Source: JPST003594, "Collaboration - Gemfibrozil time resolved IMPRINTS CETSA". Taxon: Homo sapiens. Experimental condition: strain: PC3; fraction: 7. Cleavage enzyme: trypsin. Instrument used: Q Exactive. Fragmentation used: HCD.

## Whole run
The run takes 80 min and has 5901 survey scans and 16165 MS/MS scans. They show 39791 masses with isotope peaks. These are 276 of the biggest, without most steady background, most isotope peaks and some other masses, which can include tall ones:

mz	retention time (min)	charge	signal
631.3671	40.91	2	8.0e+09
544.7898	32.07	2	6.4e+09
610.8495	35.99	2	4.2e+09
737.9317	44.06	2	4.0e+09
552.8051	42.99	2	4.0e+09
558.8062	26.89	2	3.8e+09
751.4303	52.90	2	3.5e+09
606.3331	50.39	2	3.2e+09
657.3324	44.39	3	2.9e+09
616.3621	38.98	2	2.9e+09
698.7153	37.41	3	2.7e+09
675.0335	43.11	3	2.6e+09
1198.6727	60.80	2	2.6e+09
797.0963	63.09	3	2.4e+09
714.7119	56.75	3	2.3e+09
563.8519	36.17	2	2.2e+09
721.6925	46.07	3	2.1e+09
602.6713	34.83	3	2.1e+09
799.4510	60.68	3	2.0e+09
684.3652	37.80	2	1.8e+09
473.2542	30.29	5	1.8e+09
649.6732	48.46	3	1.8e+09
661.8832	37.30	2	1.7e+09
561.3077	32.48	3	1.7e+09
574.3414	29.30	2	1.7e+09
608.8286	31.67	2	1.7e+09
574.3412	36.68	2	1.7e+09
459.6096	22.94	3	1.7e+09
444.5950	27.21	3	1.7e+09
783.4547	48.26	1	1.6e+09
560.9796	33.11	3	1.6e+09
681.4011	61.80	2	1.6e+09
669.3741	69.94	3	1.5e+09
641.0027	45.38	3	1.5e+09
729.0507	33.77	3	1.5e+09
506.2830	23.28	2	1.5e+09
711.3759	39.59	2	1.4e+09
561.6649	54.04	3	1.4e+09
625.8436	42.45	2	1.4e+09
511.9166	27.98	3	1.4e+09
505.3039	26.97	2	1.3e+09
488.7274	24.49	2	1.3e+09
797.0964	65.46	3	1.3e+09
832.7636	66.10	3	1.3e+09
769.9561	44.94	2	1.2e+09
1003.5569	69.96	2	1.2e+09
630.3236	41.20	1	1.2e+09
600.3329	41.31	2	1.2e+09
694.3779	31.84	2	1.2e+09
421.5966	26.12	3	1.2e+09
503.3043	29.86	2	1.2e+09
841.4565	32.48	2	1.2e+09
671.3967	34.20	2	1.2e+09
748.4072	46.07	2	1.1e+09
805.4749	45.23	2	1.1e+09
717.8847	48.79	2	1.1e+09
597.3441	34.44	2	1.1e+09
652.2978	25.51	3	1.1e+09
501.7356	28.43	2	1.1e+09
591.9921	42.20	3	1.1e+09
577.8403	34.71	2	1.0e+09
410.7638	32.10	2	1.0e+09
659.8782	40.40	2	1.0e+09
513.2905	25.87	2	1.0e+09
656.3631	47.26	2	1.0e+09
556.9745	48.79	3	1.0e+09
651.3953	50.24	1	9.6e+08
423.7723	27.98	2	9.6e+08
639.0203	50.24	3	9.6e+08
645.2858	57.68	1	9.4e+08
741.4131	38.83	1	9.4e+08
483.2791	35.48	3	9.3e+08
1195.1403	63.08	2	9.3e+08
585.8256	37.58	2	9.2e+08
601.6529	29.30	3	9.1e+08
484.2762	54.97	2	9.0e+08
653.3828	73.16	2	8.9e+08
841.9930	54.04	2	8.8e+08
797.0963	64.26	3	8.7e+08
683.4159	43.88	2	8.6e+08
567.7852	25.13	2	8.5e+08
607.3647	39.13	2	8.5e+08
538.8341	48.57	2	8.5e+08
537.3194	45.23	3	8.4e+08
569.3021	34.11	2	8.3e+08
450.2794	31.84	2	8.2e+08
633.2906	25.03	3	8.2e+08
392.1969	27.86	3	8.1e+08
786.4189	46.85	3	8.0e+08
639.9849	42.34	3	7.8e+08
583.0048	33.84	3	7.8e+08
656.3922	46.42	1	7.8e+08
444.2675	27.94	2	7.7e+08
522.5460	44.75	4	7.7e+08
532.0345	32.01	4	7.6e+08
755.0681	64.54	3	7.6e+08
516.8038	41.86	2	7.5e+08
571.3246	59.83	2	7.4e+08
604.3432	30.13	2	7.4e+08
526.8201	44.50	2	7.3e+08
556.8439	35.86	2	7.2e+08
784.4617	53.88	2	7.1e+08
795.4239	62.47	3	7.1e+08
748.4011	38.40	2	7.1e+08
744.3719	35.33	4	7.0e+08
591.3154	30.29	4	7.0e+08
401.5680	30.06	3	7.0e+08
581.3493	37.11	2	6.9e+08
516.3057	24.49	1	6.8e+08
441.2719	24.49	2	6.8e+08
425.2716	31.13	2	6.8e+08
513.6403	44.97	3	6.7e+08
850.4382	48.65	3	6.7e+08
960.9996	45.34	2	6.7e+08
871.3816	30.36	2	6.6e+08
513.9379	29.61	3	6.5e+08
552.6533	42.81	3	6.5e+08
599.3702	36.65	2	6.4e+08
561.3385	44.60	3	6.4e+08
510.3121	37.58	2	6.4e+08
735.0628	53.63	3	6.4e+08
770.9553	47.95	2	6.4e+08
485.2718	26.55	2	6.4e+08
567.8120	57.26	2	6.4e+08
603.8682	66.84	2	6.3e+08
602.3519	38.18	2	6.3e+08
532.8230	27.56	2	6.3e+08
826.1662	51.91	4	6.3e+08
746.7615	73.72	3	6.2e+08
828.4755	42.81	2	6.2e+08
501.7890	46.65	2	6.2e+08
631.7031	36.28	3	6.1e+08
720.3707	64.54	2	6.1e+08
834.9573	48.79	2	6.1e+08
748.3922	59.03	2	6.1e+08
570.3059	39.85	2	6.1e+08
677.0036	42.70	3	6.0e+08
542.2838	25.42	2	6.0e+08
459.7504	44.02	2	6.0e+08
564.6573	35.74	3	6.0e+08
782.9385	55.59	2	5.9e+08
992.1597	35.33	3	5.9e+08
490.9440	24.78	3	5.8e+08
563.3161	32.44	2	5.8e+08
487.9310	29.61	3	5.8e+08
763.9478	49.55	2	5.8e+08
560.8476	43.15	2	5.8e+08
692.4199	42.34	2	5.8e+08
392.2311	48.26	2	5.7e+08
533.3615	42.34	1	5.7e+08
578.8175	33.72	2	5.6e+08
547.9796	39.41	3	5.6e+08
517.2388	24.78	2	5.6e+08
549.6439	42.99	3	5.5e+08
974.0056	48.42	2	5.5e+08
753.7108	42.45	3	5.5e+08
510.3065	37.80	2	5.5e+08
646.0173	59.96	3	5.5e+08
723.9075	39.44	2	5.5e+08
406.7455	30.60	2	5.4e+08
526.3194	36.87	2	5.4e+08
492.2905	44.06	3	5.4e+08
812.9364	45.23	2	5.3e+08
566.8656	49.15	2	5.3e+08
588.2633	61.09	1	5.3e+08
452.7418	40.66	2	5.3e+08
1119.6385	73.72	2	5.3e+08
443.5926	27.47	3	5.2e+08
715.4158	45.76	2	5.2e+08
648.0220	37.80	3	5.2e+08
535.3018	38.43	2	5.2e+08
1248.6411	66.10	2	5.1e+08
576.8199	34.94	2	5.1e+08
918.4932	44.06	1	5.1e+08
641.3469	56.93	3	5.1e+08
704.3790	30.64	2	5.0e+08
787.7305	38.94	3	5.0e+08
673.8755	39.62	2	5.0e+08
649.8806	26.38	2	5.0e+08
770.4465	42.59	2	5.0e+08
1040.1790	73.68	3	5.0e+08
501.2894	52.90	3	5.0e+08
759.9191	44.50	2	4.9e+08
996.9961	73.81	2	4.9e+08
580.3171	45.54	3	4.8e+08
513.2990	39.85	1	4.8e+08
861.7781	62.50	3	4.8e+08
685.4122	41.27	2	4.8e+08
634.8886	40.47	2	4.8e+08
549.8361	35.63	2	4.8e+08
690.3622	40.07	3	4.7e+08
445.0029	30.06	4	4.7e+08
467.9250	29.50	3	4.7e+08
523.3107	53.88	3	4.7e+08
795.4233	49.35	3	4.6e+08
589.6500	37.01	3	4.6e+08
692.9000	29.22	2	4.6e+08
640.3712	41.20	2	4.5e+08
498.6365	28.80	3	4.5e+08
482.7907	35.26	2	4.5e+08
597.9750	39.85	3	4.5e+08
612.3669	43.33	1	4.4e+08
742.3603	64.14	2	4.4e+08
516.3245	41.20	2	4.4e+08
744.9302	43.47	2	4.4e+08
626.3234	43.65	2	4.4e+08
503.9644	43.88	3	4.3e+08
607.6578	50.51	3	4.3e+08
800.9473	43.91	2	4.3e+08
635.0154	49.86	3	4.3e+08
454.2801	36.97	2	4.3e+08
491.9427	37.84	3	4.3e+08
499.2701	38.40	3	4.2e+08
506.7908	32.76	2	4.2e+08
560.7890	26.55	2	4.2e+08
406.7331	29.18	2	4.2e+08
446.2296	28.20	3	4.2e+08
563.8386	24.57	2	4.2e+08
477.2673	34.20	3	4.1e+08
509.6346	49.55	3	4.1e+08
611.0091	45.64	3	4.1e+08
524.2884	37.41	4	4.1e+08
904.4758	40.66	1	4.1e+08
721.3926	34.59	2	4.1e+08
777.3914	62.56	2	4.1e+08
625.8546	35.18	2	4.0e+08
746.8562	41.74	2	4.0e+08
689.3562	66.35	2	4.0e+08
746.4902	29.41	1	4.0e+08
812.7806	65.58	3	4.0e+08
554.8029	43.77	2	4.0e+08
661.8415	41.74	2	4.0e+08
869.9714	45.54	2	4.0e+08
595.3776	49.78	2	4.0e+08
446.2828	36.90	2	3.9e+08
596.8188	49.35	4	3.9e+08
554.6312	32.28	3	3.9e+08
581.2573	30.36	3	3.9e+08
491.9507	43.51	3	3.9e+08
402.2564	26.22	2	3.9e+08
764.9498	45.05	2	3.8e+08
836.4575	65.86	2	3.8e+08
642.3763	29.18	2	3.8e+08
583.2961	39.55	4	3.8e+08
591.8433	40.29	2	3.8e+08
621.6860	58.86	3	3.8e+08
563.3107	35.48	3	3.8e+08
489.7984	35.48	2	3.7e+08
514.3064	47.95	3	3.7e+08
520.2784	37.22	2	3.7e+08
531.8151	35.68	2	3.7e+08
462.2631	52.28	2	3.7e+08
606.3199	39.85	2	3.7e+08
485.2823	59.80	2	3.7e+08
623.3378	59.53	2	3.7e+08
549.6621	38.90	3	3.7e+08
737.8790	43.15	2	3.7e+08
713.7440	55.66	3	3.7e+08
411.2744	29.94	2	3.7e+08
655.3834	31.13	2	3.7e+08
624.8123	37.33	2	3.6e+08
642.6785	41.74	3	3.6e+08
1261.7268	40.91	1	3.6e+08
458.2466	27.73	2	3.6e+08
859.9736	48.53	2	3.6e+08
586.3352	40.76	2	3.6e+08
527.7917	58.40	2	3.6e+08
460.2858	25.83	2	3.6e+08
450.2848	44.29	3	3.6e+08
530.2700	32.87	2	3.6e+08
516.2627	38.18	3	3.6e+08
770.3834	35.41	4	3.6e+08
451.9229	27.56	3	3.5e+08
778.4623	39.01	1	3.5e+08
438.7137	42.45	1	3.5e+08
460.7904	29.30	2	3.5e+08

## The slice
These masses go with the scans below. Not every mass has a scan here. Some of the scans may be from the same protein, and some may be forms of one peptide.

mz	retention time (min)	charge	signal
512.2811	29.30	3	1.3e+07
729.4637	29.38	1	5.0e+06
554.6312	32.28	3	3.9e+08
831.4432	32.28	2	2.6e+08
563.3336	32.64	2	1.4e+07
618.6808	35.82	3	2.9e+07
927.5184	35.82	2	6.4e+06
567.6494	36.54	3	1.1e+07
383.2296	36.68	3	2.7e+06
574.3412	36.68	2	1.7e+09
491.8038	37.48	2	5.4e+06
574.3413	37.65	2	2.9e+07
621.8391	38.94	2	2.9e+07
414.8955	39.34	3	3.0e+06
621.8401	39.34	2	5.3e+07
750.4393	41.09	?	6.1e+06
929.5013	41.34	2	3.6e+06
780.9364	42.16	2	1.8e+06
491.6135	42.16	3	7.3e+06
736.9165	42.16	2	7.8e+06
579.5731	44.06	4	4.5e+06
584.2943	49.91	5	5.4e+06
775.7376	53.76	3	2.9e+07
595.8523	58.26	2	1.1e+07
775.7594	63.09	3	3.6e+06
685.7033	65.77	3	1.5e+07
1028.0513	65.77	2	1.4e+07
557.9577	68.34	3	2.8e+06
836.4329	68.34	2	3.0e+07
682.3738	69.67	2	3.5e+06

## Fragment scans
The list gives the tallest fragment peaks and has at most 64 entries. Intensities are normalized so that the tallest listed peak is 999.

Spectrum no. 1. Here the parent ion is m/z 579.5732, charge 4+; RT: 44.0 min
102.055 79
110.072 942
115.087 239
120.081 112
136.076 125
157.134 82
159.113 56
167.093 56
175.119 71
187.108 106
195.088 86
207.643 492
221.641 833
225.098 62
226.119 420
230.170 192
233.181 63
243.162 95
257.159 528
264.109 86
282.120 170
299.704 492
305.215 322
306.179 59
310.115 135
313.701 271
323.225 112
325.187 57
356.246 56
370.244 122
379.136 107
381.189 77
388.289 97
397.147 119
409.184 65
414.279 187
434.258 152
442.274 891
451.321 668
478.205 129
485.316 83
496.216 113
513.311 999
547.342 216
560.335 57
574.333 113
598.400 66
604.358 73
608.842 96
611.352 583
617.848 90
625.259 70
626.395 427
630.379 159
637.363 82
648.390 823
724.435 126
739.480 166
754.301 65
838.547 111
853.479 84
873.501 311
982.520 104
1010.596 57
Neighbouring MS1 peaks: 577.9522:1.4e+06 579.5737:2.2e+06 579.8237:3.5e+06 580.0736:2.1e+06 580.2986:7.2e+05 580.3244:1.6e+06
Marked peaks: 451.321 -> y1, 611.352 -> y2, 306.179 -> y2^2, 724.435 -> y3, 853.479 -> y4, 982.520 -> y5, 442.274 -> b1, 221.641 -> b1^2, 513.311 -> b2, 257.159 -> b2^2, 626.395 -> b3, 313.701 -> b3^2, 739.480 -> b4, 370.244 -> b4^2, 838.547 -> b5, 1010.596 -> b7, 574.333 -> b8^2, 617.848 -> b9^2, 608.842 -> b9-H2O^2, 414.279 -> a1, 485.316 -> a2, 598.400 -> a3, 159.113 -> internal-SV-CO, 167.093 -> internal-GH-CO, 187.108 -> internal-SV, 195.088 -> internal-GH, 225.098 -> internal-HS, 264.109 -> internal-GHS-H2O, 282.120 -> internal-GHS, 310.115 -> internal-DGH, 381.189 -> internal-GHSV, 397.147 -> internal-DGHS, 409.184 -> internal-VDGH, 102.055 -> immonium E, 110.072 -> immonium H, 305.215 -> cleaved tag
Assignment: [TMTpro]-HAIIVDGHSVEELC[Carbamidomethyl]K[TMTpro]
How sure: confident
From: Transketolase (TKT, P29401)

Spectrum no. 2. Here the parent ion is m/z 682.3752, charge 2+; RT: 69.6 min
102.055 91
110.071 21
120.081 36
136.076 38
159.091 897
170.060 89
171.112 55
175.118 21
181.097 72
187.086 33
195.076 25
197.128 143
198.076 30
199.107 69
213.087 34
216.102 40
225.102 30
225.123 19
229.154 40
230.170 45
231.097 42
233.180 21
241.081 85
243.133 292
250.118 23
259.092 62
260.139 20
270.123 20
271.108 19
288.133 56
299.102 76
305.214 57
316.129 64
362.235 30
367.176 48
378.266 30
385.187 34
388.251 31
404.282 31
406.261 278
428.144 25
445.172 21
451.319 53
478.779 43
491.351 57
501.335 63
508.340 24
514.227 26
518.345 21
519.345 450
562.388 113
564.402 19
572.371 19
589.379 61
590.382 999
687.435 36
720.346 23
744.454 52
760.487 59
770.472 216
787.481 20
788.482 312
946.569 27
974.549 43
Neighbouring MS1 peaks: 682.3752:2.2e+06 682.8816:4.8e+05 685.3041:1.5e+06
Marked peaks: 406.261 -> b1, 519.345 -> b2, 590.382 -> b3, 687.435 -> b4, 788.482 -> b5, 243.133 -> y2-H2O, 501.335 -> b2-H2O, 572.371 -> b3-H2O, 770.472 -> b5-H2O, 378.266 -> a1, 491.351 -> a2, 562.388 -> a3, 760.487 -> a5, 171.112 -> internal-PT-CO, 181.097 -> internal-PT-H2O, 199.107 -> internal-PT, 231.097 -> internal-EE-CO, 241.081 -> internal-EE-H2O, 259.092 -> internal-EE, 260.139 -> internal-TW-CO, 270.123 -> internal-TW-H2O, 288.133 -> internal-TW, 316.129 -> internal-WE, 367.176 -> internal-PTW-H2O, 385.187 -> internal-PTW, 445.172 -> internal-WEE, 514.227 -> internal-PTWE, 102.055 -> immonium E, 159.091 -> immonium W, 305.214 -> cleaved tag
Assignment: [TMTpro]-TLAPTWEEL
How sure: confident
From: Thioredoxin domain-containing protein 5 (TXNDC5, Q8NBS9)

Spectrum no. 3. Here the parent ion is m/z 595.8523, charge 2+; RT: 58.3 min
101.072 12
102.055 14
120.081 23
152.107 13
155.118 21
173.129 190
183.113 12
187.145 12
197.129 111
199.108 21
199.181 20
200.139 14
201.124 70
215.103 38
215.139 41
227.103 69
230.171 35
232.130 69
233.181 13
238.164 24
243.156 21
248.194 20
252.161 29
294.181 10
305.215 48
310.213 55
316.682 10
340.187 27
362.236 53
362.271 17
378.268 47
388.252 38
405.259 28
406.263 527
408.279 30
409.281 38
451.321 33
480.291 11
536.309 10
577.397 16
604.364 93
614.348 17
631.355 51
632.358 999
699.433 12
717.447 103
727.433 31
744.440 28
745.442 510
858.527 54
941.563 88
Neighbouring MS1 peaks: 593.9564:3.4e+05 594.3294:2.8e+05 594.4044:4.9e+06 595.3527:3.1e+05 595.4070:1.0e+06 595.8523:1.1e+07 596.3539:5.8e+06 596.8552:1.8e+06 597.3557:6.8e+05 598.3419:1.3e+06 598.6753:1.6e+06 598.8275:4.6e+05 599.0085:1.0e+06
Marked peaks: 232.130 -> y2, 406.263 -> b1, 632.358 -> b3, 745.442 -> b4, 858.527 -> b5, 215.103 -> y2-NH3, 614.348 -> b3-H2O, 727.433 -> b4-H2O, 941.563 -> b6-H2O, 378.268 -> a1, 604.364 -> a3, 717.447 -> a4, 173.129 -> internal-TV-CO, 183.113 -> internal-TV-H2O, 187.145 -> internal-LT-CO, 197.129 -> internal-LT-H2O, 199.108 -> internal-PE-CO, 201.124 -> internal-TV, 215.139 -> internal-LT, 227.103 -> internal-PE, 340.187 -> internal-PEI, 102.055 -> immonium E, 305.215 -> cleaved tag
Assignment: [TMTpro]-TPEILTVN
How sure: confident
From: Nucleoporin Nup43 (NUP43, Q8NFH3)

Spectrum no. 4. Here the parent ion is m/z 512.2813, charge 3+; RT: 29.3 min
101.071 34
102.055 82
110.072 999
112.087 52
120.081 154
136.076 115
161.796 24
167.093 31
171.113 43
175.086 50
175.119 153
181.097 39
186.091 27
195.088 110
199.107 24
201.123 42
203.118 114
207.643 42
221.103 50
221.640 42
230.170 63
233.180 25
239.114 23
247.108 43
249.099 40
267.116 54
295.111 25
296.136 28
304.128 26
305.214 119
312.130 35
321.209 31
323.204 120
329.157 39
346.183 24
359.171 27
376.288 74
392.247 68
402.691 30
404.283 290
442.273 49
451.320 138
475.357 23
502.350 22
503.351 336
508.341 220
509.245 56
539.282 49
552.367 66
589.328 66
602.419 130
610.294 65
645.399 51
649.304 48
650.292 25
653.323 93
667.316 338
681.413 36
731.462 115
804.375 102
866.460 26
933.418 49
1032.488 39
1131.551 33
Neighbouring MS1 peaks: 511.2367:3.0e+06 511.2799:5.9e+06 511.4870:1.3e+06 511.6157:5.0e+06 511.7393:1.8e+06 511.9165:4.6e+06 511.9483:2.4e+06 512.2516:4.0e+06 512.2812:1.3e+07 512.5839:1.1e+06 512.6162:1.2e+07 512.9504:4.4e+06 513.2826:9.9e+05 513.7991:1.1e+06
Marked peaks: 175.119 -> y1, 346.183 -> y3, 509.245 -> y4, 610.294 -> y5, 667.316 -> y6, 804.375 -> y7, 402.691 -> y7^2, 933.418 -> y8, 1032.488 -> y9, 1131.551 -> y10, 404.283 -> b1, 503.351 -> b2, 602.419 -> b3, 731.462 -> b4, 329.157 -> y3-NH3, 649.304 -> y6-H2O, 650.292 -> y6-NH3, 376.288 -> a1, 475.357 -> a2, 167.093 -> internal-HG-CO, 195.088 -> internal-HG, 296.136 -> internal-HGT, 102.055 -> immonium E, 110.072 -> immonium H, 112.087 -> immonium R-NH3, 136.076 -> immonium Y, 305.214 -> cleaved tag
Assignment: [TMTpro]-VVVEHGTYGNR
How sure: confident
From: D-aminoacyl-tRNA deacylase 2 (DTD2, Q96FN9)

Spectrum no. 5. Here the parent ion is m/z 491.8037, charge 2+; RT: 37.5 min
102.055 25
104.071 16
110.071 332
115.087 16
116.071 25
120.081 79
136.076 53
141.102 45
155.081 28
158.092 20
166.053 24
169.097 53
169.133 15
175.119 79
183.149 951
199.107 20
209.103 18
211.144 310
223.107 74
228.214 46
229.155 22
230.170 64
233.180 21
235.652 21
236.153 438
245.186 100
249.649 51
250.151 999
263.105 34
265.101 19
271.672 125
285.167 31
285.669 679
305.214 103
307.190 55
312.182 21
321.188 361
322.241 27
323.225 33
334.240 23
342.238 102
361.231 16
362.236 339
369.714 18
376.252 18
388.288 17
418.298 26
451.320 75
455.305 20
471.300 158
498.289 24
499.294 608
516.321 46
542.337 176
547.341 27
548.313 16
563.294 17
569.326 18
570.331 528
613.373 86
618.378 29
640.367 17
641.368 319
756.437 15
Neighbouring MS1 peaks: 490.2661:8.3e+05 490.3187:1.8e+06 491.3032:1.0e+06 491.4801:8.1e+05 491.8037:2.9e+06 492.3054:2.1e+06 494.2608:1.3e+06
Marked peaks: 245.186 -> y2, 342.238 -> y3, 362.236 -> b1, 499.294 -> b2, 570.331 -> b3, 641.368 -> b4, 321.188 -> b4^2, 369.714 -> b5^2, 312.182 -> b4-H2O^2, 334.240 -> a1, 471.300 -> a2, 542.337 -> a3, 613.373 -> a4, 110.071 -> immonium H, 305.214 -> cleaved tag
Assignment: [TMTpro]-GHAAPIL
How sure: probable
From: Transketolase (TKT, P29401) (or a close relative)

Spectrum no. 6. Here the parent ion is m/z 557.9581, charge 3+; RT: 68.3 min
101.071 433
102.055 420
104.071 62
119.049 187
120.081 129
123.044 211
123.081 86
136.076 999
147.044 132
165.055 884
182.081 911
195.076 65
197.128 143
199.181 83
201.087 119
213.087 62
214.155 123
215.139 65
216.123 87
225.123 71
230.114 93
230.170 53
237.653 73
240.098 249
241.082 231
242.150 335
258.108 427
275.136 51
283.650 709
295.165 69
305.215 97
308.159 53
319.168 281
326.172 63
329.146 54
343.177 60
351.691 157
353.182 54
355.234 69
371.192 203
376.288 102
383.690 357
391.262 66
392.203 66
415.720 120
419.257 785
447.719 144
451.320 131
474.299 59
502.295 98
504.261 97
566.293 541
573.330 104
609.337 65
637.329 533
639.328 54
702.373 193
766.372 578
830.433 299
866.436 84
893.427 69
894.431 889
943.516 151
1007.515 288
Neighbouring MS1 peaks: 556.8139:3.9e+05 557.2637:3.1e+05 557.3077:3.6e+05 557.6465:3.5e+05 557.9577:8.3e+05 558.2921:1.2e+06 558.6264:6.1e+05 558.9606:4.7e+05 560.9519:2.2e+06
Marked peaks: 182.081 -> y1, 295.165 -> y2, 419.257 -> b1, 566.293 -> b2, 637.329 -> b3, 766.372 -> b4, 894.431 -> b5, 1007.515 -> b6, 502.295 -> b2-CH4SO, 573.330 -> b3-CH4SO, 702.373 -> b4-CH4SO, 830.433 -> b5-CH4SO, 943.516 -> b6-CH4SO, 391.262 -> a1, 609.337 -> a3, 866.436 -> a5, 329.146 -> internal-AEQ, 353.182 -> internal-EQI-H2O, 355.234 -> internal-QII, 371.192 -> internal-EQI, 101.071 -> immonium Q, 102.055 -> immonium E, 136.076 -> immonium Y, 305.215 -> cleaved tag
Assignment: [TMTpro]-NM[Oxidation]AEQIIQEIY
How sure: confident
From: Transketolase (TKT, P29401)

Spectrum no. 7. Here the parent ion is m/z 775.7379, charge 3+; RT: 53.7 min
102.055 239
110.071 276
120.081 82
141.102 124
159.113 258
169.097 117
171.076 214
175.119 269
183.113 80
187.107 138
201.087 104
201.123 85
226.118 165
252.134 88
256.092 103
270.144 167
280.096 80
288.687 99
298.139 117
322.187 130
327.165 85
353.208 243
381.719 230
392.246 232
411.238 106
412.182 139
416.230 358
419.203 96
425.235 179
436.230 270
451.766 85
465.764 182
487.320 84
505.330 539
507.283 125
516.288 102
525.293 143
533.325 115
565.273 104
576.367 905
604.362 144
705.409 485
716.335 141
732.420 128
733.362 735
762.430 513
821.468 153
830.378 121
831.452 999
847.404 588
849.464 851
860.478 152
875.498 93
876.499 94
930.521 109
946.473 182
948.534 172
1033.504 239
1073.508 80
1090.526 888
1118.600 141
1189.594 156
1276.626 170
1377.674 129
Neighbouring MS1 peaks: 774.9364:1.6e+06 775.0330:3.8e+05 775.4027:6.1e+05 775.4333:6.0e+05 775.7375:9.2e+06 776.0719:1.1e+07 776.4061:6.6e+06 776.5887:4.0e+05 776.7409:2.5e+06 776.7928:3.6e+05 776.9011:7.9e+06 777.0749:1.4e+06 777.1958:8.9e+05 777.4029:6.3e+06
Marked peaks: 175.119 -> y1, 322.187 -> y2, 436.230 -> y3, 565.273 -> y4, 733.362 -> y6, 847.404 -> y7, 946.473 -> y8, 1033.504 -> y9, 1090.526 -> y10, 1189.594 -> y11, 1276.626 -> y12, 1377.674 -> y13, 392.246 -> b1, 505.330 -> b2, 576.367 -> b3, 705.409 -> b4, 762.430 -> b5, 849.464 -> b6, 948.534 -> b7, 419.203 -> y3-NH3, 716.335 -> y6-NH3, 830.378 -> y7-NH3, 1073.508 -> y10-NH3, 487.320 -> b2-H2O, 831.452 -> b6-H2O, 930.521 -> b7-H2O, 1118.600 -> b9-H2O, 821.468 -> a6, 141.102 -> internal-PA-CO, 159.113 -> internal-SV-CO, 169.097 -> internal-PA, 183.113 -> internal-VT-H2O, 187.107 -> internal-SV, 201.087 -> internal-AE, 201.123 -> internal-VT, 298.139 -> internal-PAE, 412.182 -> internal-NPAE, 102.055 -> immonium E, 120.081 -> immonium F
Assignment: [TMTpro]-SLAEGSVTSVGSVNPAENFR
How sure: confident
From: X-ray repair cross-complementing protein 5 (XRCC5, P13010)

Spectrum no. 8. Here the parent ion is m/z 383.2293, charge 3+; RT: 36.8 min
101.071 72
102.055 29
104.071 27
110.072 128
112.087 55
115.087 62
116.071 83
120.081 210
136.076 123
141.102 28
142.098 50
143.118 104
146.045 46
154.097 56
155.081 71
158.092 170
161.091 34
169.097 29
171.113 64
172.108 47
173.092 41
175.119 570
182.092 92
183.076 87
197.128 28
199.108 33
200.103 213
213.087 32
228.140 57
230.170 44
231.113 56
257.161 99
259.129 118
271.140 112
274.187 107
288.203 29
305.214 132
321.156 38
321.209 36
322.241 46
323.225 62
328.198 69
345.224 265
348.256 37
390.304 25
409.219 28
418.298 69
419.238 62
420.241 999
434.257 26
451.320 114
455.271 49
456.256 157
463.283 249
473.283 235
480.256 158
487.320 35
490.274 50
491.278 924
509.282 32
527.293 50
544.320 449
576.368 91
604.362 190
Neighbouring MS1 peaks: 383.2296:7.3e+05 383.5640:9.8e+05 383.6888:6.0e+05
Marked peaks: 175.119 -> y1, 274.187 -> y2, 345.224 -> y3, 473.283 -> y4, 544.320 -> y5, 420.241 -> b1, 491.278 -> b2, 604.362 -> b3, 158.092 -> y1-NH3, 257.161 -> y2-NH3, 328.198 -> y3-NH3, 455.271 -> y4-H2O, 456.256 -> y4-NH3, 527.293 -> y5-NH3, 463.283 -> a2, 576.368 -> a3, 143.118 -> internal-AV-CO, 171.113 -> internal-AV, 172.108 -> internal-AQ-CO, 200.103 -> internal-AQ, 271.140 -> internal-AQA, 101.071 -> immonium Q, 112.087 -> immonium R-NH3, 305.214 -> cleaved tag
Assignment: [TMTpro]-DAIAQAVR
How sure: confident
From: Transketolase (TKT, P29401)

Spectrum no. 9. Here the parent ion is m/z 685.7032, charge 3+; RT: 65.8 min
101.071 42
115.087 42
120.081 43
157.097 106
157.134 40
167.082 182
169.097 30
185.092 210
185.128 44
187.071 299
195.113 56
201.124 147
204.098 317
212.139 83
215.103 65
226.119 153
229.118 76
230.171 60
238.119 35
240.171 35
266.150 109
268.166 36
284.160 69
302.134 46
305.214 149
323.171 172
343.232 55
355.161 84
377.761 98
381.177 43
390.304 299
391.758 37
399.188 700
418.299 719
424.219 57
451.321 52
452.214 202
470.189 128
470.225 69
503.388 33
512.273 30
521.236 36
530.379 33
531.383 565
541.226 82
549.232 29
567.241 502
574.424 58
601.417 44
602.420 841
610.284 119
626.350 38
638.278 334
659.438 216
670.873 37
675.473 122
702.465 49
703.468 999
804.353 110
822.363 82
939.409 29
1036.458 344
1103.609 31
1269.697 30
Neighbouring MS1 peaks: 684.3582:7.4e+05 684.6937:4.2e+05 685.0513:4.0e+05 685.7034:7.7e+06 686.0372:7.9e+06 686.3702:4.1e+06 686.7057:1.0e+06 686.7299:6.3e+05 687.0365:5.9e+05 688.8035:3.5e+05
Marked peaks: 204.098 -> y2, 418.299 -> b1, 531.383 -> b2, 602.420 -> b3, 703.468 -> b4, 1269.697 -> b9, 187.071 -> y2-NH3, 390.304 -> a1, 503.388 -> a2, 574.424 -> a3, 675.473 -> a4, 157.097 -> internal-PS-CO, 157.134 -> internal-LA-CO, 167.082 -> internal-PS-H2O, 169.097 -> internal-AP, 185.092 -> internal-PS, 185.128 -> internal-LA, 195.113 -> internal-PP, 201.124 -> internal-DI-CO, 215.103 -> internal-VD, 226.119 -> internal-PQ, 229.118 -> internal-DI, 266.150 -> internal-PSV-H2O, 284.160 -> internal-PSV, 302.134 -> internal-SVD, 323.171 -> internal-PPQ, 355.161 -> internal-PQE, 399.188 -> internal-PSVD, 424.219 -> internal-TPPQ, 452.214 -> internal-PPQE, 470.189 -> internal-PQED, 512.273 -> internal-PSVDI, 541.226 -> internal-PQEDA, 567.241 -> internal-PPQED, 638.278 -> internal-PPQEDA, 101.071 -> immonium Q, 305.214 -> cleaved tag
Assignment: [TMTpro]-ILATPPQEDAPSVDIAN
How sure: likely
From: Transketolase (TKT, P29401), if the peptide is right

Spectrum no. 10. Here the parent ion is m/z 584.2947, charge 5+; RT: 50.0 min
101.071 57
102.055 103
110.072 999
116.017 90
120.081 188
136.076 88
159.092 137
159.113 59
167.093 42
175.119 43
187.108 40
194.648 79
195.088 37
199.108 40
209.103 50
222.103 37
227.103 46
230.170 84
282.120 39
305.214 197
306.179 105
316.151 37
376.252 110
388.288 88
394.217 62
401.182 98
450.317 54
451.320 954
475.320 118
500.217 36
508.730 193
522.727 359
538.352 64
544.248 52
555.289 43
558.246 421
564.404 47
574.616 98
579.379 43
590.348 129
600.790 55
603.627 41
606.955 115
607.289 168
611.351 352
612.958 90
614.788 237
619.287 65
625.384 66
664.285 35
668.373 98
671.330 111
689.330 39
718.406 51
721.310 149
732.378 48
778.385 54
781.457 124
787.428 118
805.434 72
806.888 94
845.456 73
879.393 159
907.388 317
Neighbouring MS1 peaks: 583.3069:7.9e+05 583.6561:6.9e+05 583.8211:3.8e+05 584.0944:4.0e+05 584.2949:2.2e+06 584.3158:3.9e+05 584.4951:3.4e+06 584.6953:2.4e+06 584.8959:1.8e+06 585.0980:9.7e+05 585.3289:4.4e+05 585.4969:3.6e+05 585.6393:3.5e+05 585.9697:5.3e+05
Compared with scan 1, the neutral mass is about 602.17 Da heavier. The peaks in common include scan 1's y1, y2 and y2^2. Shifted by that mass, divided by the ion's charge: scan 1's b1^2 to 522.727 (b8^2 here), b2^2 to 558.246 (b9^2 here), b3^2 to 614.788 (b10^2 here), b4^2 to 671.330 (b11^2 here).
Marked peaks: 451.320 -> y1, 611.351 -> y2, 306.179 -> y2^2, 664.285 -> b5, 721.310 -> b6, 907.388 -> b7, 522.727 -> b8^2, 558.246 -> b9^2, 614.788 -> b10^2, 671.330 -> b11^2, 778.385 -> b13^2, 806.888 -> b14^2, 612.958 -> b16^3, 879.393 -> a7, 159.113 -> internal-SV-CO, 167.093 -> internal-GH-CO, 187.108 -> internal-SV, 195.088 -> internal-GH, 209.103 -> internal-HA, 282.120 -> internal-GHS, 316.151 -> internal-SVE, 102.055 -> immonium E, 110.072 -> immonium H, 120.081 -> immonium F, 159.092 -> immonium W, 305.214 -> cleaved tag
Assignment: RC[Carbamidomethyl]EAFGWHAIIVDGHSVEELC[Carbamidomethyl]K[TMTpro]
How sure: confident
From: Transketolase (TKT, P29401)

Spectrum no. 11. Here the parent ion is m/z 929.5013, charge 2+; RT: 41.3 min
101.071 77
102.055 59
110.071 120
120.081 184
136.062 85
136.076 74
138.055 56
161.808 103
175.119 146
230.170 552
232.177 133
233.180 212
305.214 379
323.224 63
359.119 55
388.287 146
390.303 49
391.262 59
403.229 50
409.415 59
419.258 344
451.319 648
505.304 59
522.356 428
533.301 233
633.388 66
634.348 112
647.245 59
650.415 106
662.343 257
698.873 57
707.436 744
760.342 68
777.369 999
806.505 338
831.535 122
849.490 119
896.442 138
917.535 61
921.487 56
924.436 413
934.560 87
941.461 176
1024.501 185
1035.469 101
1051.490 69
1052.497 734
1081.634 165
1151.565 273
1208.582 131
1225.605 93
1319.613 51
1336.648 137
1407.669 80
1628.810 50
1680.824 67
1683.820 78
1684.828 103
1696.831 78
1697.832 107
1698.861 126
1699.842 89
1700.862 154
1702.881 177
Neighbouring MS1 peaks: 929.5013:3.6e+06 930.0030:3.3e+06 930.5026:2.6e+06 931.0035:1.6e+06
Marked peaks: 451.319 -> y1, 522.356 -> y2, 650.415 -> y3, 707.436 -> y4, 806.505 -> y5, 934.560 -> y6, 1081.634 -> y7, 419.258 -> b1, 533.301 -> b2, 662.343 -> b3, 777.369 -> b4, 924.436 -> b5, 1052.497 -> b6, 1151.565 -> b7, 1208.582 -> b8, 1336.648 -> b9, 1407.669 -> b10, 633.388 -> y3-NH3, 917.535 -> y6-NH3, 760.342 -> b4-NH3, 1035.469 -> b6-NH3, 1319.613 -> b9-NH3, 391.262 -> a1, 505.304 -> a2, 634.348 -> a3, 896.442 -> a5, 1024.501 -> a6, 359.119 -> internal-NED, 101.071 -> immonium Q, 102.055 -> immonium E, 120.081 -> immonium F, 305.214 -> cleaved tag
Assignment: [TMTpro]-NNEDFQVGQAK[TMTpro]
How sure: confident
From: Transketolase (TKT, P29401)

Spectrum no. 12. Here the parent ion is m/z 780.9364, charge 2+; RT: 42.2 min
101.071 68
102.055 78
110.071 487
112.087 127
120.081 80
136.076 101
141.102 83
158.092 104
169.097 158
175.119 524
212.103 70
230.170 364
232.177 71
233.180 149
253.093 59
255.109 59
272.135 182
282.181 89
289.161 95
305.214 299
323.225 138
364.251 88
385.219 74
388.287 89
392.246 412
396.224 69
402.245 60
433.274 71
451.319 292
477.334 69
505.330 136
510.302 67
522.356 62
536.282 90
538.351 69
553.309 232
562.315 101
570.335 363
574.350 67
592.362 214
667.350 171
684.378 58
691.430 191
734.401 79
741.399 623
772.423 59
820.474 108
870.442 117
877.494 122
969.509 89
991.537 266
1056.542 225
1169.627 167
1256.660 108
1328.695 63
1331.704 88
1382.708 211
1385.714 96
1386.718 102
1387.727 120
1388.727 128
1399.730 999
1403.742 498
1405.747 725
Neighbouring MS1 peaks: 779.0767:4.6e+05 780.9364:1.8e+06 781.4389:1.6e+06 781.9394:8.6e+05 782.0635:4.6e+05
Marked peaks: 175.119 -> y1, 289.161 -> y2, 402.245 -> y3, 570.335 -> y5, 684.378 -> y6, 741.399 -> y7, 870.442 -> y8, 969.509 -> y9, 1056.542 -> y10, 1169.627 -> y11, 392.246 -> b1, 505.330 -> b2, 592.362 -> b3, 691.430 -> b4, 820.474 -> b5, 877.494 -> b6, 991.537 -> b7, 158.092 -> y1-NH3, 272.135 -> y2-NH3, 385.219 -> y3-NH3, 553.309 -> y5-NH3, 667.350 -> y6-NH3, 574.350 -> b3-H2O, 364.251 -> a1, 477.334 -> a2, 772.423 -> precursor-NH3^2, 141.102 -> internal-PA-CO, 169.097 -> internal-PA, 212.103 -> internal-NP, 282.181 -> internal-PAL, 396.224 -> internal-NPAL, 102.055 -> immonium E, 112.087 -> immonium R-NH3, 305.214 -> cleaved tag
Assignment: [TMTpro]-SISVEGNPALNR
How sure: confident
From: Cytoplasmic dynein 1 intermediate chain 2 (DYNC1I2, Q13409)

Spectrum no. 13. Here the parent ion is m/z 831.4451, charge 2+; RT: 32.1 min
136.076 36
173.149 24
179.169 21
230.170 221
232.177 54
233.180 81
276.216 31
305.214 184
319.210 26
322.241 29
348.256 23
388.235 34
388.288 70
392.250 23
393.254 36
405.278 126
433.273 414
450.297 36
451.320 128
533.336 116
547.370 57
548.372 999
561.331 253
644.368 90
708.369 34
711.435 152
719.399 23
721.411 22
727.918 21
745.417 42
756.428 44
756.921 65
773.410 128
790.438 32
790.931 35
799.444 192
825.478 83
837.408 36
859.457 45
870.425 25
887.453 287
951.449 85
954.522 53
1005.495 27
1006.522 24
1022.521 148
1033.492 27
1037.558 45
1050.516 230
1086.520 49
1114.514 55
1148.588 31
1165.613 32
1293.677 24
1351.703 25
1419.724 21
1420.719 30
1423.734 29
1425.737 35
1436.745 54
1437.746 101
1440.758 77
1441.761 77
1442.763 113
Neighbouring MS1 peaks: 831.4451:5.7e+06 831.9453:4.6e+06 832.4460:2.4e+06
Marked peaks: 451.320 -> y1, 548.372 -> y2, 711.435 -> y3, 825.478 -> y4, 954.522 -> y5, 433.273 -> b1, 561.331 -> b2, 708.369 -> b3, 837.408 -> b4, 951.449 -> b5, 1114.514 -> b6, 1037.558 -> y6-CH4SO, 1165.613 -> y7-CH4SO, 644.368 -> b3-CH4SO, 773.410 -> b4-CH4SO, 887.453 -> b5-CH4SO, 1050.516 -> b6-CH4SO, 405.278 -> a1, 533.336 -> a2, 1086.520 -> a6, 799.444 -> precursor-CH4SO^2, 136.076 -> immonium Y, 305.214 -> cleaved tag
Assignment: [TMTpro]-QQM[Oxidation]ENYPK[TMTpro]
How sure: confident
From: CD63 antigen (CD63, P08962)

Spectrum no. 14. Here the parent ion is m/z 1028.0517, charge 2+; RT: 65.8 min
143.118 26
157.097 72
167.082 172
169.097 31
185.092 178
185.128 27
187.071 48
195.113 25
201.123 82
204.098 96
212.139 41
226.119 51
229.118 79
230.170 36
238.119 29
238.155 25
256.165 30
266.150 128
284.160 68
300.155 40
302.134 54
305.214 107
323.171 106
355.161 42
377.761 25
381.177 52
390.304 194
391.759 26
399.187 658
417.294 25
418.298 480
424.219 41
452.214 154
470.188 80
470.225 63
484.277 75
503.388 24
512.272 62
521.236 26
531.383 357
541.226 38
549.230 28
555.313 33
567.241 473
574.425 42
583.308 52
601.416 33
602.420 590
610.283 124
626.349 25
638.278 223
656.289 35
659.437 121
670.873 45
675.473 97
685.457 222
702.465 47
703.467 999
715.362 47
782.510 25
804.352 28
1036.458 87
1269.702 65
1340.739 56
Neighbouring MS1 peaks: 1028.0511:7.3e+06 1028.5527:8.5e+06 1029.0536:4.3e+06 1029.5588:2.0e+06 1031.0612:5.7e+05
Marked peaks: 204.098 -> y2, 715.362 -> y7, 418.298 -> b1, 531.383 -> b2, 602.420 -> b3, 703.467 -> b4, 1269.702 -> b9, 1340.739 -> b10, 187.071 -> y2-NH3, 300.155 -> y3-NH3, 685.457 -> b4-H2O, 782.510 -> b5-H2O, 390.304 -> a1, 503.388 -> a2, 574.425 -> a3, 675.473 -> a4, 157.097 -> internal-PS-CO, 167.082 -> internal-PS-H2O, 169.097 -> internal-AP, 185.092 -> internal-PS, 185.128 -> internal-LA, 195.113 -> internal-PP, 201.123 -> internal-DI-CO, 226.119 -> internal-PQ, 229.118 -> internal-DI, 266.150 -> internal-PSV-H2O, 284.160 -> internal-PSV, 302.134 -> internal-SVD, 323.171 -> internal-PPQ, 355.161 -> internal-PQE, 399.187 -> internal-PSVD, 424.219 -> internal-TPPQ, 452.214 -> internal-PPQE, 470.188 -> internal-PQED, 512.272 -> internal-PSVDI, 541.226 -> internal-PQEDA, 567.241 -> internal-PPQED, 583.308 -> internal-PSVDIA, 638.278 -> internal-PPQEDA, 305.214 -> cleaved tag
Assignment: [TMTpro]-ILATPPQEDAPSVDIAN
How sure: probable
From: Transketolase (TKT, P29401)

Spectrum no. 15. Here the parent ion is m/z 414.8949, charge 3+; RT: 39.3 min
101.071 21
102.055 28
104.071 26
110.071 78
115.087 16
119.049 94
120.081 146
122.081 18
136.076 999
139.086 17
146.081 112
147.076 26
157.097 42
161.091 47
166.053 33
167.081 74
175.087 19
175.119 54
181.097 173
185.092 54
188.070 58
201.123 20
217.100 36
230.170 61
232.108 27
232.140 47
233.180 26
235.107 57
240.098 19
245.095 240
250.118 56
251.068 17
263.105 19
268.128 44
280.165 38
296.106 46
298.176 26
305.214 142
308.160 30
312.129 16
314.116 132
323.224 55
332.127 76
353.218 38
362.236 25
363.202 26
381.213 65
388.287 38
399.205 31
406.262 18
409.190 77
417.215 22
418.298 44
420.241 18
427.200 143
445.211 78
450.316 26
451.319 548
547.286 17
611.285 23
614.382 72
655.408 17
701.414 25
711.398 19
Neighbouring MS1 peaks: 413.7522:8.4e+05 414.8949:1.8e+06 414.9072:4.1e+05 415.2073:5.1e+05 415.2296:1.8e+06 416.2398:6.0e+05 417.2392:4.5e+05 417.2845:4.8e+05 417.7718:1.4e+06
Marked peaks: 451.319 -> y1, 614.382 -> y2, 701.414 -> y3, 245.095 -> b2, 332.127 -> b3, 445.211 -> b4, 181.097 -> b2-CH4SO, 268.128 -> b3-CH4SO, 314.116 -> b3-H2O, 381.213 -> b4-CH4SO, 427.200 -> b4-H2O, 611.285 -> b6-H2O, 217.100 -> a2, 417.215 -> a4, 157.097 -> internal-PS-CO, 167.081 -> internal-PS-H2O, 185.092 -> internal-PS, 201.123 -> internal-SL, 280.165 -> internal-PSL-H2O, 298.176 -> internal-PSL, 136.076 -> immonium Y, 305.214 -> cleaved tag
Assignment: M[Oxidation]PSLPSYK[TMTpro]
How sure: confident
From: Transketolase (TKT, P29401)

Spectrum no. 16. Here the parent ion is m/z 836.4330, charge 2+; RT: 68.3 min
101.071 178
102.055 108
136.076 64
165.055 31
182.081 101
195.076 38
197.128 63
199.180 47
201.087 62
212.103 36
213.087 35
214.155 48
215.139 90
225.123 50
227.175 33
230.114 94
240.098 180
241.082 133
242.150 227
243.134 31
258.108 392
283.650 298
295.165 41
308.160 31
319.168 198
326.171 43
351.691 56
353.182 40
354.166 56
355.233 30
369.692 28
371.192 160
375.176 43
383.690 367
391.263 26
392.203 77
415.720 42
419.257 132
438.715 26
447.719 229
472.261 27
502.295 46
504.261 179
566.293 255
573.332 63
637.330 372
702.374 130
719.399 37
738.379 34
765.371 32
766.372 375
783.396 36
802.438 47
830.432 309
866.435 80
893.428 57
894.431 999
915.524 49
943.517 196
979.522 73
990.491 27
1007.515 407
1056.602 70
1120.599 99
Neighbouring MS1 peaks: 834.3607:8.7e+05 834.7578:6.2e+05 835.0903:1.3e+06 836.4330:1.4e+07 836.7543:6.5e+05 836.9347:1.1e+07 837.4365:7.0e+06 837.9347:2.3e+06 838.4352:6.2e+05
The same neutral mass as scan 6, at another charge and at about the same time. Recurring here: scan 6's b1, b2, b3, b4, b5, b6, y1 and y2.
Marked peaks: 182.081 -> y1, 295.165 -> y2, 419.257 -> b1, 566.293 -> b2, 637.330 -> b3, 766.372 -> b4, 894.431 -> b5, 1007.515 -> b6, 1120.599 -> b7, 502.295 -> b2-CH4SO, 573.332 -> b3-CH4SO, 702.374 -> b4-CH4SO, 830.432 -> b5-CH4SO, 943.517 -> b6-CH4SO, 990.491 -> b6-NH3, 1056.602 -> b7-CH4SO, 391.263 -> a1, 738.379 -> a4, 866.435 -> a5, 979.522 -> a6, 353.182 -> internal-EQI-H2O, 355.233 -> internal-QII, 371.192 -> internal-EQI, 101.071 -> immonium Q, 102.055 -> immonium E, 136.076 -> immonium Y
Assignment: [TMTpro]-NM[Oxidation]AEQIIQEIY
How sure: confident
From: Transketolase (TKT, P29401)

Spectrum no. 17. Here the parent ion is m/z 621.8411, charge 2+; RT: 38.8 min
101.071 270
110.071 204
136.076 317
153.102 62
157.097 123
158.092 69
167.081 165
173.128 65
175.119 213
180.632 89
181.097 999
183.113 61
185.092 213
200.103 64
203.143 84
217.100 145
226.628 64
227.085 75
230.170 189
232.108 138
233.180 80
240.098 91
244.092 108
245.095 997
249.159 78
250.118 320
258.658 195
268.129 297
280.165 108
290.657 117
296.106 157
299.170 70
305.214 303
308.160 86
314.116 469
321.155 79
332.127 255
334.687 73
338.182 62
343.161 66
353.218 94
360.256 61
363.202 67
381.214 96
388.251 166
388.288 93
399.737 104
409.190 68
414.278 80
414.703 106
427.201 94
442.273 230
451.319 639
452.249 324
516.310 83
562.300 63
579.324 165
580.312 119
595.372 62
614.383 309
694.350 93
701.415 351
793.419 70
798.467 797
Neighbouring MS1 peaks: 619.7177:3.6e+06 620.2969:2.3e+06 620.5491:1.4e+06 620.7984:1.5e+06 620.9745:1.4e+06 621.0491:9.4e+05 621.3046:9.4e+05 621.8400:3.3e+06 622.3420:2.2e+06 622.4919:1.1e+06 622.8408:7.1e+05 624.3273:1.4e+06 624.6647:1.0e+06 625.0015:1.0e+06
The same neutral mass as scan 15, at another charge and at about the same time. Recurring here: that scan's b2, b3, y1, y2 and y3.
Marked peaks: 451.319 -> y1, 614.383 -> y2, 701.415 -> y3, 798.467 -> y4, 399.737 -> y4^2, 245.095 -> b2, 332.127 -> b3, 181.097 -> b2-CH4SO, 227.085 -> b2-H2O, 268.129 -> b3-CH4SO, 314.116 -> b3-H2O, 381.214 -> b4-CH4SO, 427.201 -> b4-H2O, 217.100 -> a2, 136.076 -> immonium Y, 305.214 -> cleaved tag
Assignment: M[Oxidation]PSLPSYK[TMTpro]
How sure: confident
From: Transketolase (TKT, P29401)

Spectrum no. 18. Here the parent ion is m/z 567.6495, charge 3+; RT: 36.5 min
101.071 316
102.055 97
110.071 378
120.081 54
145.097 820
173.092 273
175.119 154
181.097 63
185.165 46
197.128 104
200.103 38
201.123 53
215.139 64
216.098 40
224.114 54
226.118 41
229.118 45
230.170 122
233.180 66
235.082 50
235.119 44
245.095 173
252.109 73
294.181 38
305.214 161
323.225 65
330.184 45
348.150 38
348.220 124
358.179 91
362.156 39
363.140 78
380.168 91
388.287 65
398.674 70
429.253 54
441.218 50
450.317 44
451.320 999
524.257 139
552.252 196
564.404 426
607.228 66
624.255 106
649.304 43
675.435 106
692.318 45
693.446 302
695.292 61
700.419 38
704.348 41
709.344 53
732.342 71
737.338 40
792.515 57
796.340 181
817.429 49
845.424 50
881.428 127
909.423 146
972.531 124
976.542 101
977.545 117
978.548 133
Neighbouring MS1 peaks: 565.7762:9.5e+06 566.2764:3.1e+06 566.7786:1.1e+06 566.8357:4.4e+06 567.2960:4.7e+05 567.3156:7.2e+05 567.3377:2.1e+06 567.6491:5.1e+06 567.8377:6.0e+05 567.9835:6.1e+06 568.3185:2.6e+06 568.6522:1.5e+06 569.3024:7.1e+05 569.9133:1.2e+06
Marked peaks: 451.320 -> y1, 564.404 -> y2, 693.446 -> y3, 792.515 -> y4, 173.092 -> b2, 552.252 -> b5, 649.304 -> b6, 796.340 -> b7, 398.674 -> b7^2, 909.423 -> b8, 675.435 -> y3-H2O, 732.342 -> b7-CH4SO, 845.424 -> b8-CH4SO, 145.097 -> a2, 524.257 -> a5, 881.428 -> a8, 200.103 -> internal-AQ, 201.123 -> internal-VE-CO, 224.114 -> internal-NH-CO, 229.118 -> internal-VE, 235.119 -> internal-HP, 245.095 -> internal-PM[Oxidation], 252.109 -> internal-NH, 358.179 -> internal-PM[Oxidation]L, 380.168 -> internal-QNH, 101.071 -> immonium Q, 102.055 -> immonium E, 110.071 -> immonium H, 305.214 -> cleaved tag
Assignment: TAQNHPM[Oxidation]LVELK[TMTpro]
How sure: confident
From: U6 snRNA-associated Sm-like protein LSm4 (LSM4, Q9Y4Z0)

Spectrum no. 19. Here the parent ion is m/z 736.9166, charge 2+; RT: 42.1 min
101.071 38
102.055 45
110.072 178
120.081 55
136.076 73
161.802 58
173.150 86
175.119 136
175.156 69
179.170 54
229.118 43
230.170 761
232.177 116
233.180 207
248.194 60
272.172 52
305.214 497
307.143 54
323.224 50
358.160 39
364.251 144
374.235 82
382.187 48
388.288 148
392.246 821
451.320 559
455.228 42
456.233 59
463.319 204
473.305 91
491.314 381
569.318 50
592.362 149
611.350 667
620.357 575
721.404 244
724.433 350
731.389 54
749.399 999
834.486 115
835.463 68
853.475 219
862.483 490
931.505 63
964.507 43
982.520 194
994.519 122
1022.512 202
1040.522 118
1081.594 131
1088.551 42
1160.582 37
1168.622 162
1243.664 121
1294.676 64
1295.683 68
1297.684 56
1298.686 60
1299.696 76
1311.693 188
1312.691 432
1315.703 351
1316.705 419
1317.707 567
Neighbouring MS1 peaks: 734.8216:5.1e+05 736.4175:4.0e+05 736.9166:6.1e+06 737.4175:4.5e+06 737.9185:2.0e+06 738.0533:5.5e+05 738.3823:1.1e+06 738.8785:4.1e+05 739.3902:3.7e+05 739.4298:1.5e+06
Compared with scan 1, this peptide measures about 842.45 Da lighter. Recurring here: that scan's y1, y2, y3, y4 and y5.
Marked peaks: 451.320 -> y1, 611.350 -> y2, 724.433 -> y3, 853.475 -> y4, 982.520 -> y5, 1081.594 -> y6, 392.246 -> b1, 491.314 -> b2, 620.357 -> b3, 749.399 -> b4, 862.483 -> b5, 1022.512 -> b6, 835.463 -> y4-H2O, 964.507 -> y5-H2O, 473.305 -> b2-H2O, 731.389 -> b4-H2O, 364.251 -> a1, 463.319 -> a2, 592.362 -> a3, 721.404 -> a4, 834.486 -> a5, 994.519 -> a6, 229.118 -> internal-VE, 358.160 -> internal-VEE, 102.055 -> immonium E, 305.214 -> cleaved tag
Assignment: [TMTpro]-SVEELC[Carbamidomethyl]K[TMTpro]
How sure: confident
From: Transketolase (TKT, P29401)

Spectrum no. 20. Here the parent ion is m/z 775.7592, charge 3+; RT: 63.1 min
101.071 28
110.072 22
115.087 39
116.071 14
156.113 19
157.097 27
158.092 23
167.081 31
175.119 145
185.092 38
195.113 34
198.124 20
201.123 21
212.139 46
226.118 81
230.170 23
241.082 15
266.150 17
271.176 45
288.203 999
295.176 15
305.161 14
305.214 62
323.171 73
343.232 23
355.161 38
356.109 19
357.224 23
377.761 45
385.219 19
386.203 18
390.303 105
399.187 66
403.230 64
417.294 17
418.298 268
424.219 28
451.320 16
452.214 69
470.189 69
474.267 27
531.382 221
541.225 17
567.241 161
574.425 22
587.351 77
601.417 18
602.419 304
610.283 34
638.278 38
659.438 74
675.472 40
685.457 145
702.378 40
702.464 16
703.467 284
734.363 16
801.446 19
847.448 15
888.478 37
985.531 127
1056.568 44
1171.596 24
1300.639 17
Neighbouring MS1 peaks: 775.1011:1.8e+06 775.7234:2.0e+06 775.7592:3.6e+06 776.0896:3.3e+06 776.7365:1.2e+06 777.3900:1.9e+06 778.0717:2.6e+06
Relative to scan 14, the neutral mass is about 270.17 Da heavier. Recurring here: that scan's b1, b2, b3 and b4. Shifted by that mass: scan 14's y2 to 474.267 (y4 here), y7 to 985.531 (y9 here).
Marked peaks: 175.119 -> y1, 288.203 -> y2, 403.230 -> y3, 474.267 -> y4, 587.351 -> y5, 702.378 -> y6, 801.446 -> y7, 888.478 -> y8, 985.531 -> y9, 1056.568 -> y10, 1171.596 -> y11, 1300.639 -> y12, 418.298 -> b1, 531.382 -> b2, 602.419 -> b3, 703.467 -> b4, 158.092 -> y1-NH3, 271.176 -> y2-NH3, 385.219 -> y3-H2O, 386.203 -> y3-NH3, 685.457 -> b4-H2O, 390.303 -> a1, 574.425 -> a3, 675.472 -> a4, 157.097 -> internal-PS-CO, 167.081 -> internal-PS-H2O, 185.092 -> internal-PS, 195.113 -> internal-PP, 198.124 -> internal-PQ-CO, 226.118 -> internal-PQ, 323.171 -> internal-PPQ, 355.161 -> internal-PQE, 399.187 -> internal-PSVD, 424.219 -> internal-TPPQ, 452.214 -> internal-PPQE, 470.189 -> internal-PQED, 541.225 -> internal-PQEDA, 567.241 -> internal-PPQED, 638.278 -> internal-PPQEDA, 101.071 -> immonium Q, 305.214 -> cleaved tag
Assignment: [TMTpro]-ILATPPQEDAPSVDIAN[Deamidated]IR
How sure: confident
From: Transketolase (TKT, P29401)

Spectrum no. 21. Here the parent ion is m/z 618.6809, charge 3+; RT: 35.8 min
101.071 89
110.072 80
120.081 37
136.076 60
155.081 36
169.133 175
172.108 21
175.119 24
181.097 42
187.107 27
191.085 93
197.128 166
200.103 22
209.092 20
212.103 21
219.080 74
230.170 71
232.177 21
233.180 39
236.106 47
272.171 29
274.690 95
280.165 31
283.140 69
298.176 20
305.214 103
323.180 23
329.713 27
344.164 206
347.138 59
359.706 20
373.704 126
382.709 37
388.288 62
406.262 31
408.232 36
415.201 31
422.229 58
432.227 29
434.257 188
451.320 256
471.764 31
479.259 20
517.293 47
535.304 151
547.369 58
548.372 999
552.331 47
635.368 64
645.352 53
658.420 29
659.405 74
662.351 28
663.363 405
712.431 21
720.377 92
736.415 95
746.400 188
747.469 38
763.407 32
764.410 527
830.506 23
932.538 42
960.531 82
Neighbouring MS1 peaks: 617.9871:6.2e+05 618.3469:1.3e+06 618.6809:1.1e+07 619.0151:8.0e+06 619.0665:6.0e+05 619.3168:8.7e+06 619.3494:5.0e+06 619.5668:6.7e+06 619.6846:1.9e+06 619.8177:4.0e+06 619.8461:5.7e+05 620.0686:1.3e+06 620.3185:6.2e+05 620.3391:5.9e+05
Marked peaks: 451.320 -> y1, 548.372 -> y2, 274.690 -> y2^2, 747.469 -> y4, 434.257 -> b1, 535.304 -> b2, 663.363 -> b3, 764.410 -> b4, 960.531 -> b6, 658.420 -> y3-H2O, 659.405 -> y3-NH3, 830.506 -> y5-CH4SO, 517.293 -> b2-H2O, 645.352 -> b3-H2O, 746.400 -> b4-H2O, 406.262 -> a1, 635.368 -> a3, 736.415 -> a4, 932.538 -> a6, 169.133 -> internal-PV-CO, 172.108 -> internal-AQ-CO, 191.085 -> internal-M[Oxidation]A-CO, 197.128 -> internal-PV, 200.103 -> internal-AQ, 219.080 -> internal-M[Oxidation]A, 280.165 -> internal-TPV-H2O, 298.176 -> internal-TPV, 344.164 -> internal-PVM[Oxidation], 347.138 -> internal-M[Oxidation]AQ, 415.201 -> internal-PVM[Oxidation]A, 101.071 -> immonium Q, 305.214 -> cleaved tag
Assignment: [TMTpro]-ETQTPVM[Oxidation]AQPK[TMTpro]
How sure: confident
From: Cytoplasmic dynein 1 intermediate chain 2 (DYNC1I2, Q13409)

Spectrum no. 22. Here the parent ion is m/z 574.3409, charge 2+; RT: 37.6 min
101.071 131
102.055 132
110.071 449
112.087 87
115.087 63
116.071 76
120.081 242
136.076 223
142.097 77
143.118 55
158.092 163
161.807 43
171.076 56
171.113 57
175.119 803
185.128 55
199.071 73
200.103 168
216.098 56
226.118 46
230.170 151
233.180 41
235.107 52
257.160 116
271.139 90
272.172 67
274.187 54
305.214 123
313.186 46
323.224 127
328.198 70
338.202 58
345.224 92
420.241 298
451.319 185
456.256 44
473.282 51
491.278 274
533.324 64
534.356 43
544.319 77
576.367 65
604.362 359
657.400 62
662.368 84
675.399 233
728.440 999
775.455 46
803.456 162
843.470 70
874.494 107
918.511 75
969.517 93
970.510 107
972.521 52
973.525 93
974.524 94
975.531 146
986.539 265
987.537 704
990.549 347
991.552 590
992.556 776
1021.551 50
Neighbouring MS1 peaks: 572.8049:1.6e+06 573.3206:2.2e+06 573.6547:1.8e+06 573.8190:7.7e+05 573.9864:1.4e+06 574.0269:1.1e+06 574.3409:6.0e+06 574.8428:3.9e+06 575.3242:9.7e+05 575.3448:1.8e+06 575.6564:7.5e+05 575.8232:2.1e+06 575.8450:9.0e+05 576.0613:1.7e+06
Same neutral mass as scan 8, in a different charge state. The peaks in common include scan 8's b1, b2, b3, y1, y2, y3, y4 and y5.
Marked peaks: 175.119 -> y1, 274.187 -> y2, 345.224 -> y3, 473.282 -> y4, 544.319 -> y5, 657.400 -> y6, 728.440 -> y7, 420.241 -> b1, 491.278 -> b2, 604.362 -> b3, 675.399 -> b4, 803.456 -> b5, 874.494 -> b6, 158.092 -> y1-NH3, 257.160 -> y2-NH3, 328.198 -> y3-NH3, 456.256 -> y4-NH3, 576.367 -> a3, 271.139 -> internal-AQA, 313.186 -> internal-IAQ, 101.071 -> immonium Q, 112.087 -> immonium R-NH3, 305.214 -> cleaved tag
Assignment: [TMTpro]-DAIAQAVR
How sure: confident
From: Transketolase (TKT, P29401)

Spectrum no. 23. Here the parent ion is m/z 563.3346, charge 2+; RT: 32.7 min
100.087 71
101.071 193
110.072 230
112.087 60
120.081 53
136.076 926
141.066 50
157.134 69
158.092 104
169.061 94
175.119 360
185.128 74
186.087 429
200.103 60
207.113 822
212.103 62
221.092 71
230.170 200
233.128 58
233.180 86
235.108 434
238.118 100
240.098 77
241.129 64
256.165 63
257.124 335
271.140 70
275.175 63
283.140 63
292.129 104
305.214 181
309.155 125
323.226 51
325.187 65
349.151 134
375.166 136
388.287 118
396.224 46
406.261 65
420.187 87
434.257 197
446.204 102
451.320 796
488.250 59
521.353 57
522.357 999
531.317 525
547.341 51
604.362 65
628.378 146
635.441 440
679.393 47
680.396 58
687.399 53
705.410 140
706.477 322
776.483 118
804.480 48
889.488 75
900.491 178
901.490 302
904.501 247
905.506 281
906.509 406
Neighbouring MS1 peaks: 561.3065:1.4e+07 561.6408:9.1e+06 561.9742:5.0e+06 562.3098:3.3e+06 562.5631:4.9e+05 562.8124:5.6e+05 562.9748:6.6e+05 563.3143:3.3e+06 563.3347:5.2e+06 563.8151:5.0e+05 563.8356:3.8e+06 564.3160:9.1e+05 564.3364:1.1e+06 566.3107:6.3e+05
Marked peaks: 451.320 -> y1, 522.357 -> y2, 635.441 -> y3, 706.477 -> y4, 235.108 -> b2, 292.129 -> b3, 420.187 -> b4, 207.113 -> a2, 157.134 -> internal-AL-CO, 158.092 -> internal-GQ-CO, 185.128 -> internal-AL, 186.087 -> internal-GQ, 200.103 -> internal-QA, 221.092 -> internal-YG, 256.165 -> internal-ALA, 257.124 -> internal-GQA, 349.151 -> internal-YGQ, 101.071 -> immonium Q, 136.076 -> immonium Y, 305.214 -> cleaved tag
Assignment: AYGQALAK[TMTpro]
How sure: confident
From: Transketolase (TKT, P29401)

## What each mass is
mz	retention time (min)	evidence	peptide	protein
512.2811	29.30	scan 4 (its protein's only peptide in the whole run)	[TMTpro]-VVVEHGTYGNR	DTD2 (rests on one peptide)
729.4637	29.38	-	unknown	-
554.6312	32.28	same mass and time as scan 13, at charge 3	[TMTpro]-QQM[Oxidation]ENYPK[TMTpro]	CD63
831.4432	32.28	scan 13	[TMTpro]-QQM[Oxidation]ENYPK[TMTpro]	CD63
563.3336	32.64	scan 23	AYGQALAK[TMTpro]	TKT
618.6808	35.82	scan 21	[TMTpro]-ETQTPVM[Oxidation]AQPK[TMTpro]	DYNC1I2
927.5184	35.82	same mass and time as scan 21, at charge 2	[TMTpro]-ETQTPVM[Oxidation]AQPK[TMTpro]	DYNC1I2
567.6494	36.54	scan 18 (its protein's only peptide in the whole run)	TAQNHPM[Oxidation]LVELK[TMTpro]	LSM4 (rests on one peptide)
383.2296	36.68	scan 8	[TMTpro]-DAIAQAVR	TKT
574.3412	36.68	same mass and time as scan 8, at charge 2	[TMTpro]-DAIAQAVR	TKT
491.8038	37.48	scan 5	[TMTpro]-GHAAPIL	TKT (or a close relative)
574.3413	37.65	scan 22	[TMTpro]-DAIAQAVR	TKT
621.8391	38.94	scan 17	M[Oxidation]PSLPSYK[TMTpro]	TKT
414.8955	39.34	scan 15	M[Oxidation]PSLPSYK[TMTpro]	TKT
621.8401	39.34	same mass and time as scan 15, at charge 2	M[Oxidation]PSLPSYK[TMTpro]	TKT
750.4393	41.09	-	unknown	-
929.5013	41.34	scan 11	[TMTpro]-NNEDFQVGQAK[TMTpro]	TKT
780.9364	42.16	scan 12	[TMTpro]-SISVEGNPALNR	DYNC1I2
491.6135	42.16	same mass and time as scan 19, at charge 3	[TMTpro]-SVEELC[Carbamidomethyl]K[TMTpro]	TKT
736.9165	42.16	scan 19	[TMTpro]-SVEELC[Carbamidomethyl]K[TMTpro]	TKT
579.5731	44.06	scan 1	[TMTpro]-HAIIVDGHSVEELC[Carbamidomethyl]K[TMTpro]	TKT
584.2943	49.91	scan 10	RC[Carbamidomethyl]EAFGWHAIIVDGHSVEELC[Carbamidomethyl]K[TMTpro]	TKT
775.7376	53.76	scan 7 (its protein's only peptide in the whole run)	[TMTpro]-SLAEGSVTSVGSVNPAENFR	XRCC5 (rests on one peptide)
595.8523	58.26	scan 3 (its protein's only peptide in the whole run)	[TMTpro]-TPEILTVN	NUP43 (rests on one peptide)
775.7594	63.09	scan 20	[TMTpro]-ILATPPQEDAPSVDIAN[Deamidated]IR	TKT
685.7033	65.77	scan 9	[TMTpro]-ILATPPQEDAPSVDIAN (uncertain)	TKT, if the peptide is right
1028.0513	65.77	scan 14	[TMTpro]-ILATPPQEDAPSVDIAN	TKT
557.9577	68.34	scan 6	[TMTpro]-NM[Oxidation]AEQIIQEIY	TKT
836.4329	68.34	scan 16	[TMTpro]-NM[Oxidation]AEQIIQEIY	TKT
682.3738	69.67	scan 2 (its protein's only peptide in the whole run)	[TMTpro]-TLAPTWEEL	TXNDC5 (rests on one peptide)

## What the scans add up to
- Scans 1, 5, 6, 8, 10, 11, 14, 15, 16, 17, 19, 20, 22 and 23: 11 peptides of Transketolase (TKT, P29401). These scans cover residues 76-82, 205-226, 265-275, 284-310, 320-327, 483-493 and 610-617 of its 623 residues. 1 of the peptides could also come from a close relative. Scan 9 may belong here too.
- Scans 12 and 21: 2 peptides of Cytoplasmic dynein 1 intermediate chain 2 (DYNC1I2, Q13409). These scans cover residues 159-169 and 564-575 of its 638 residues.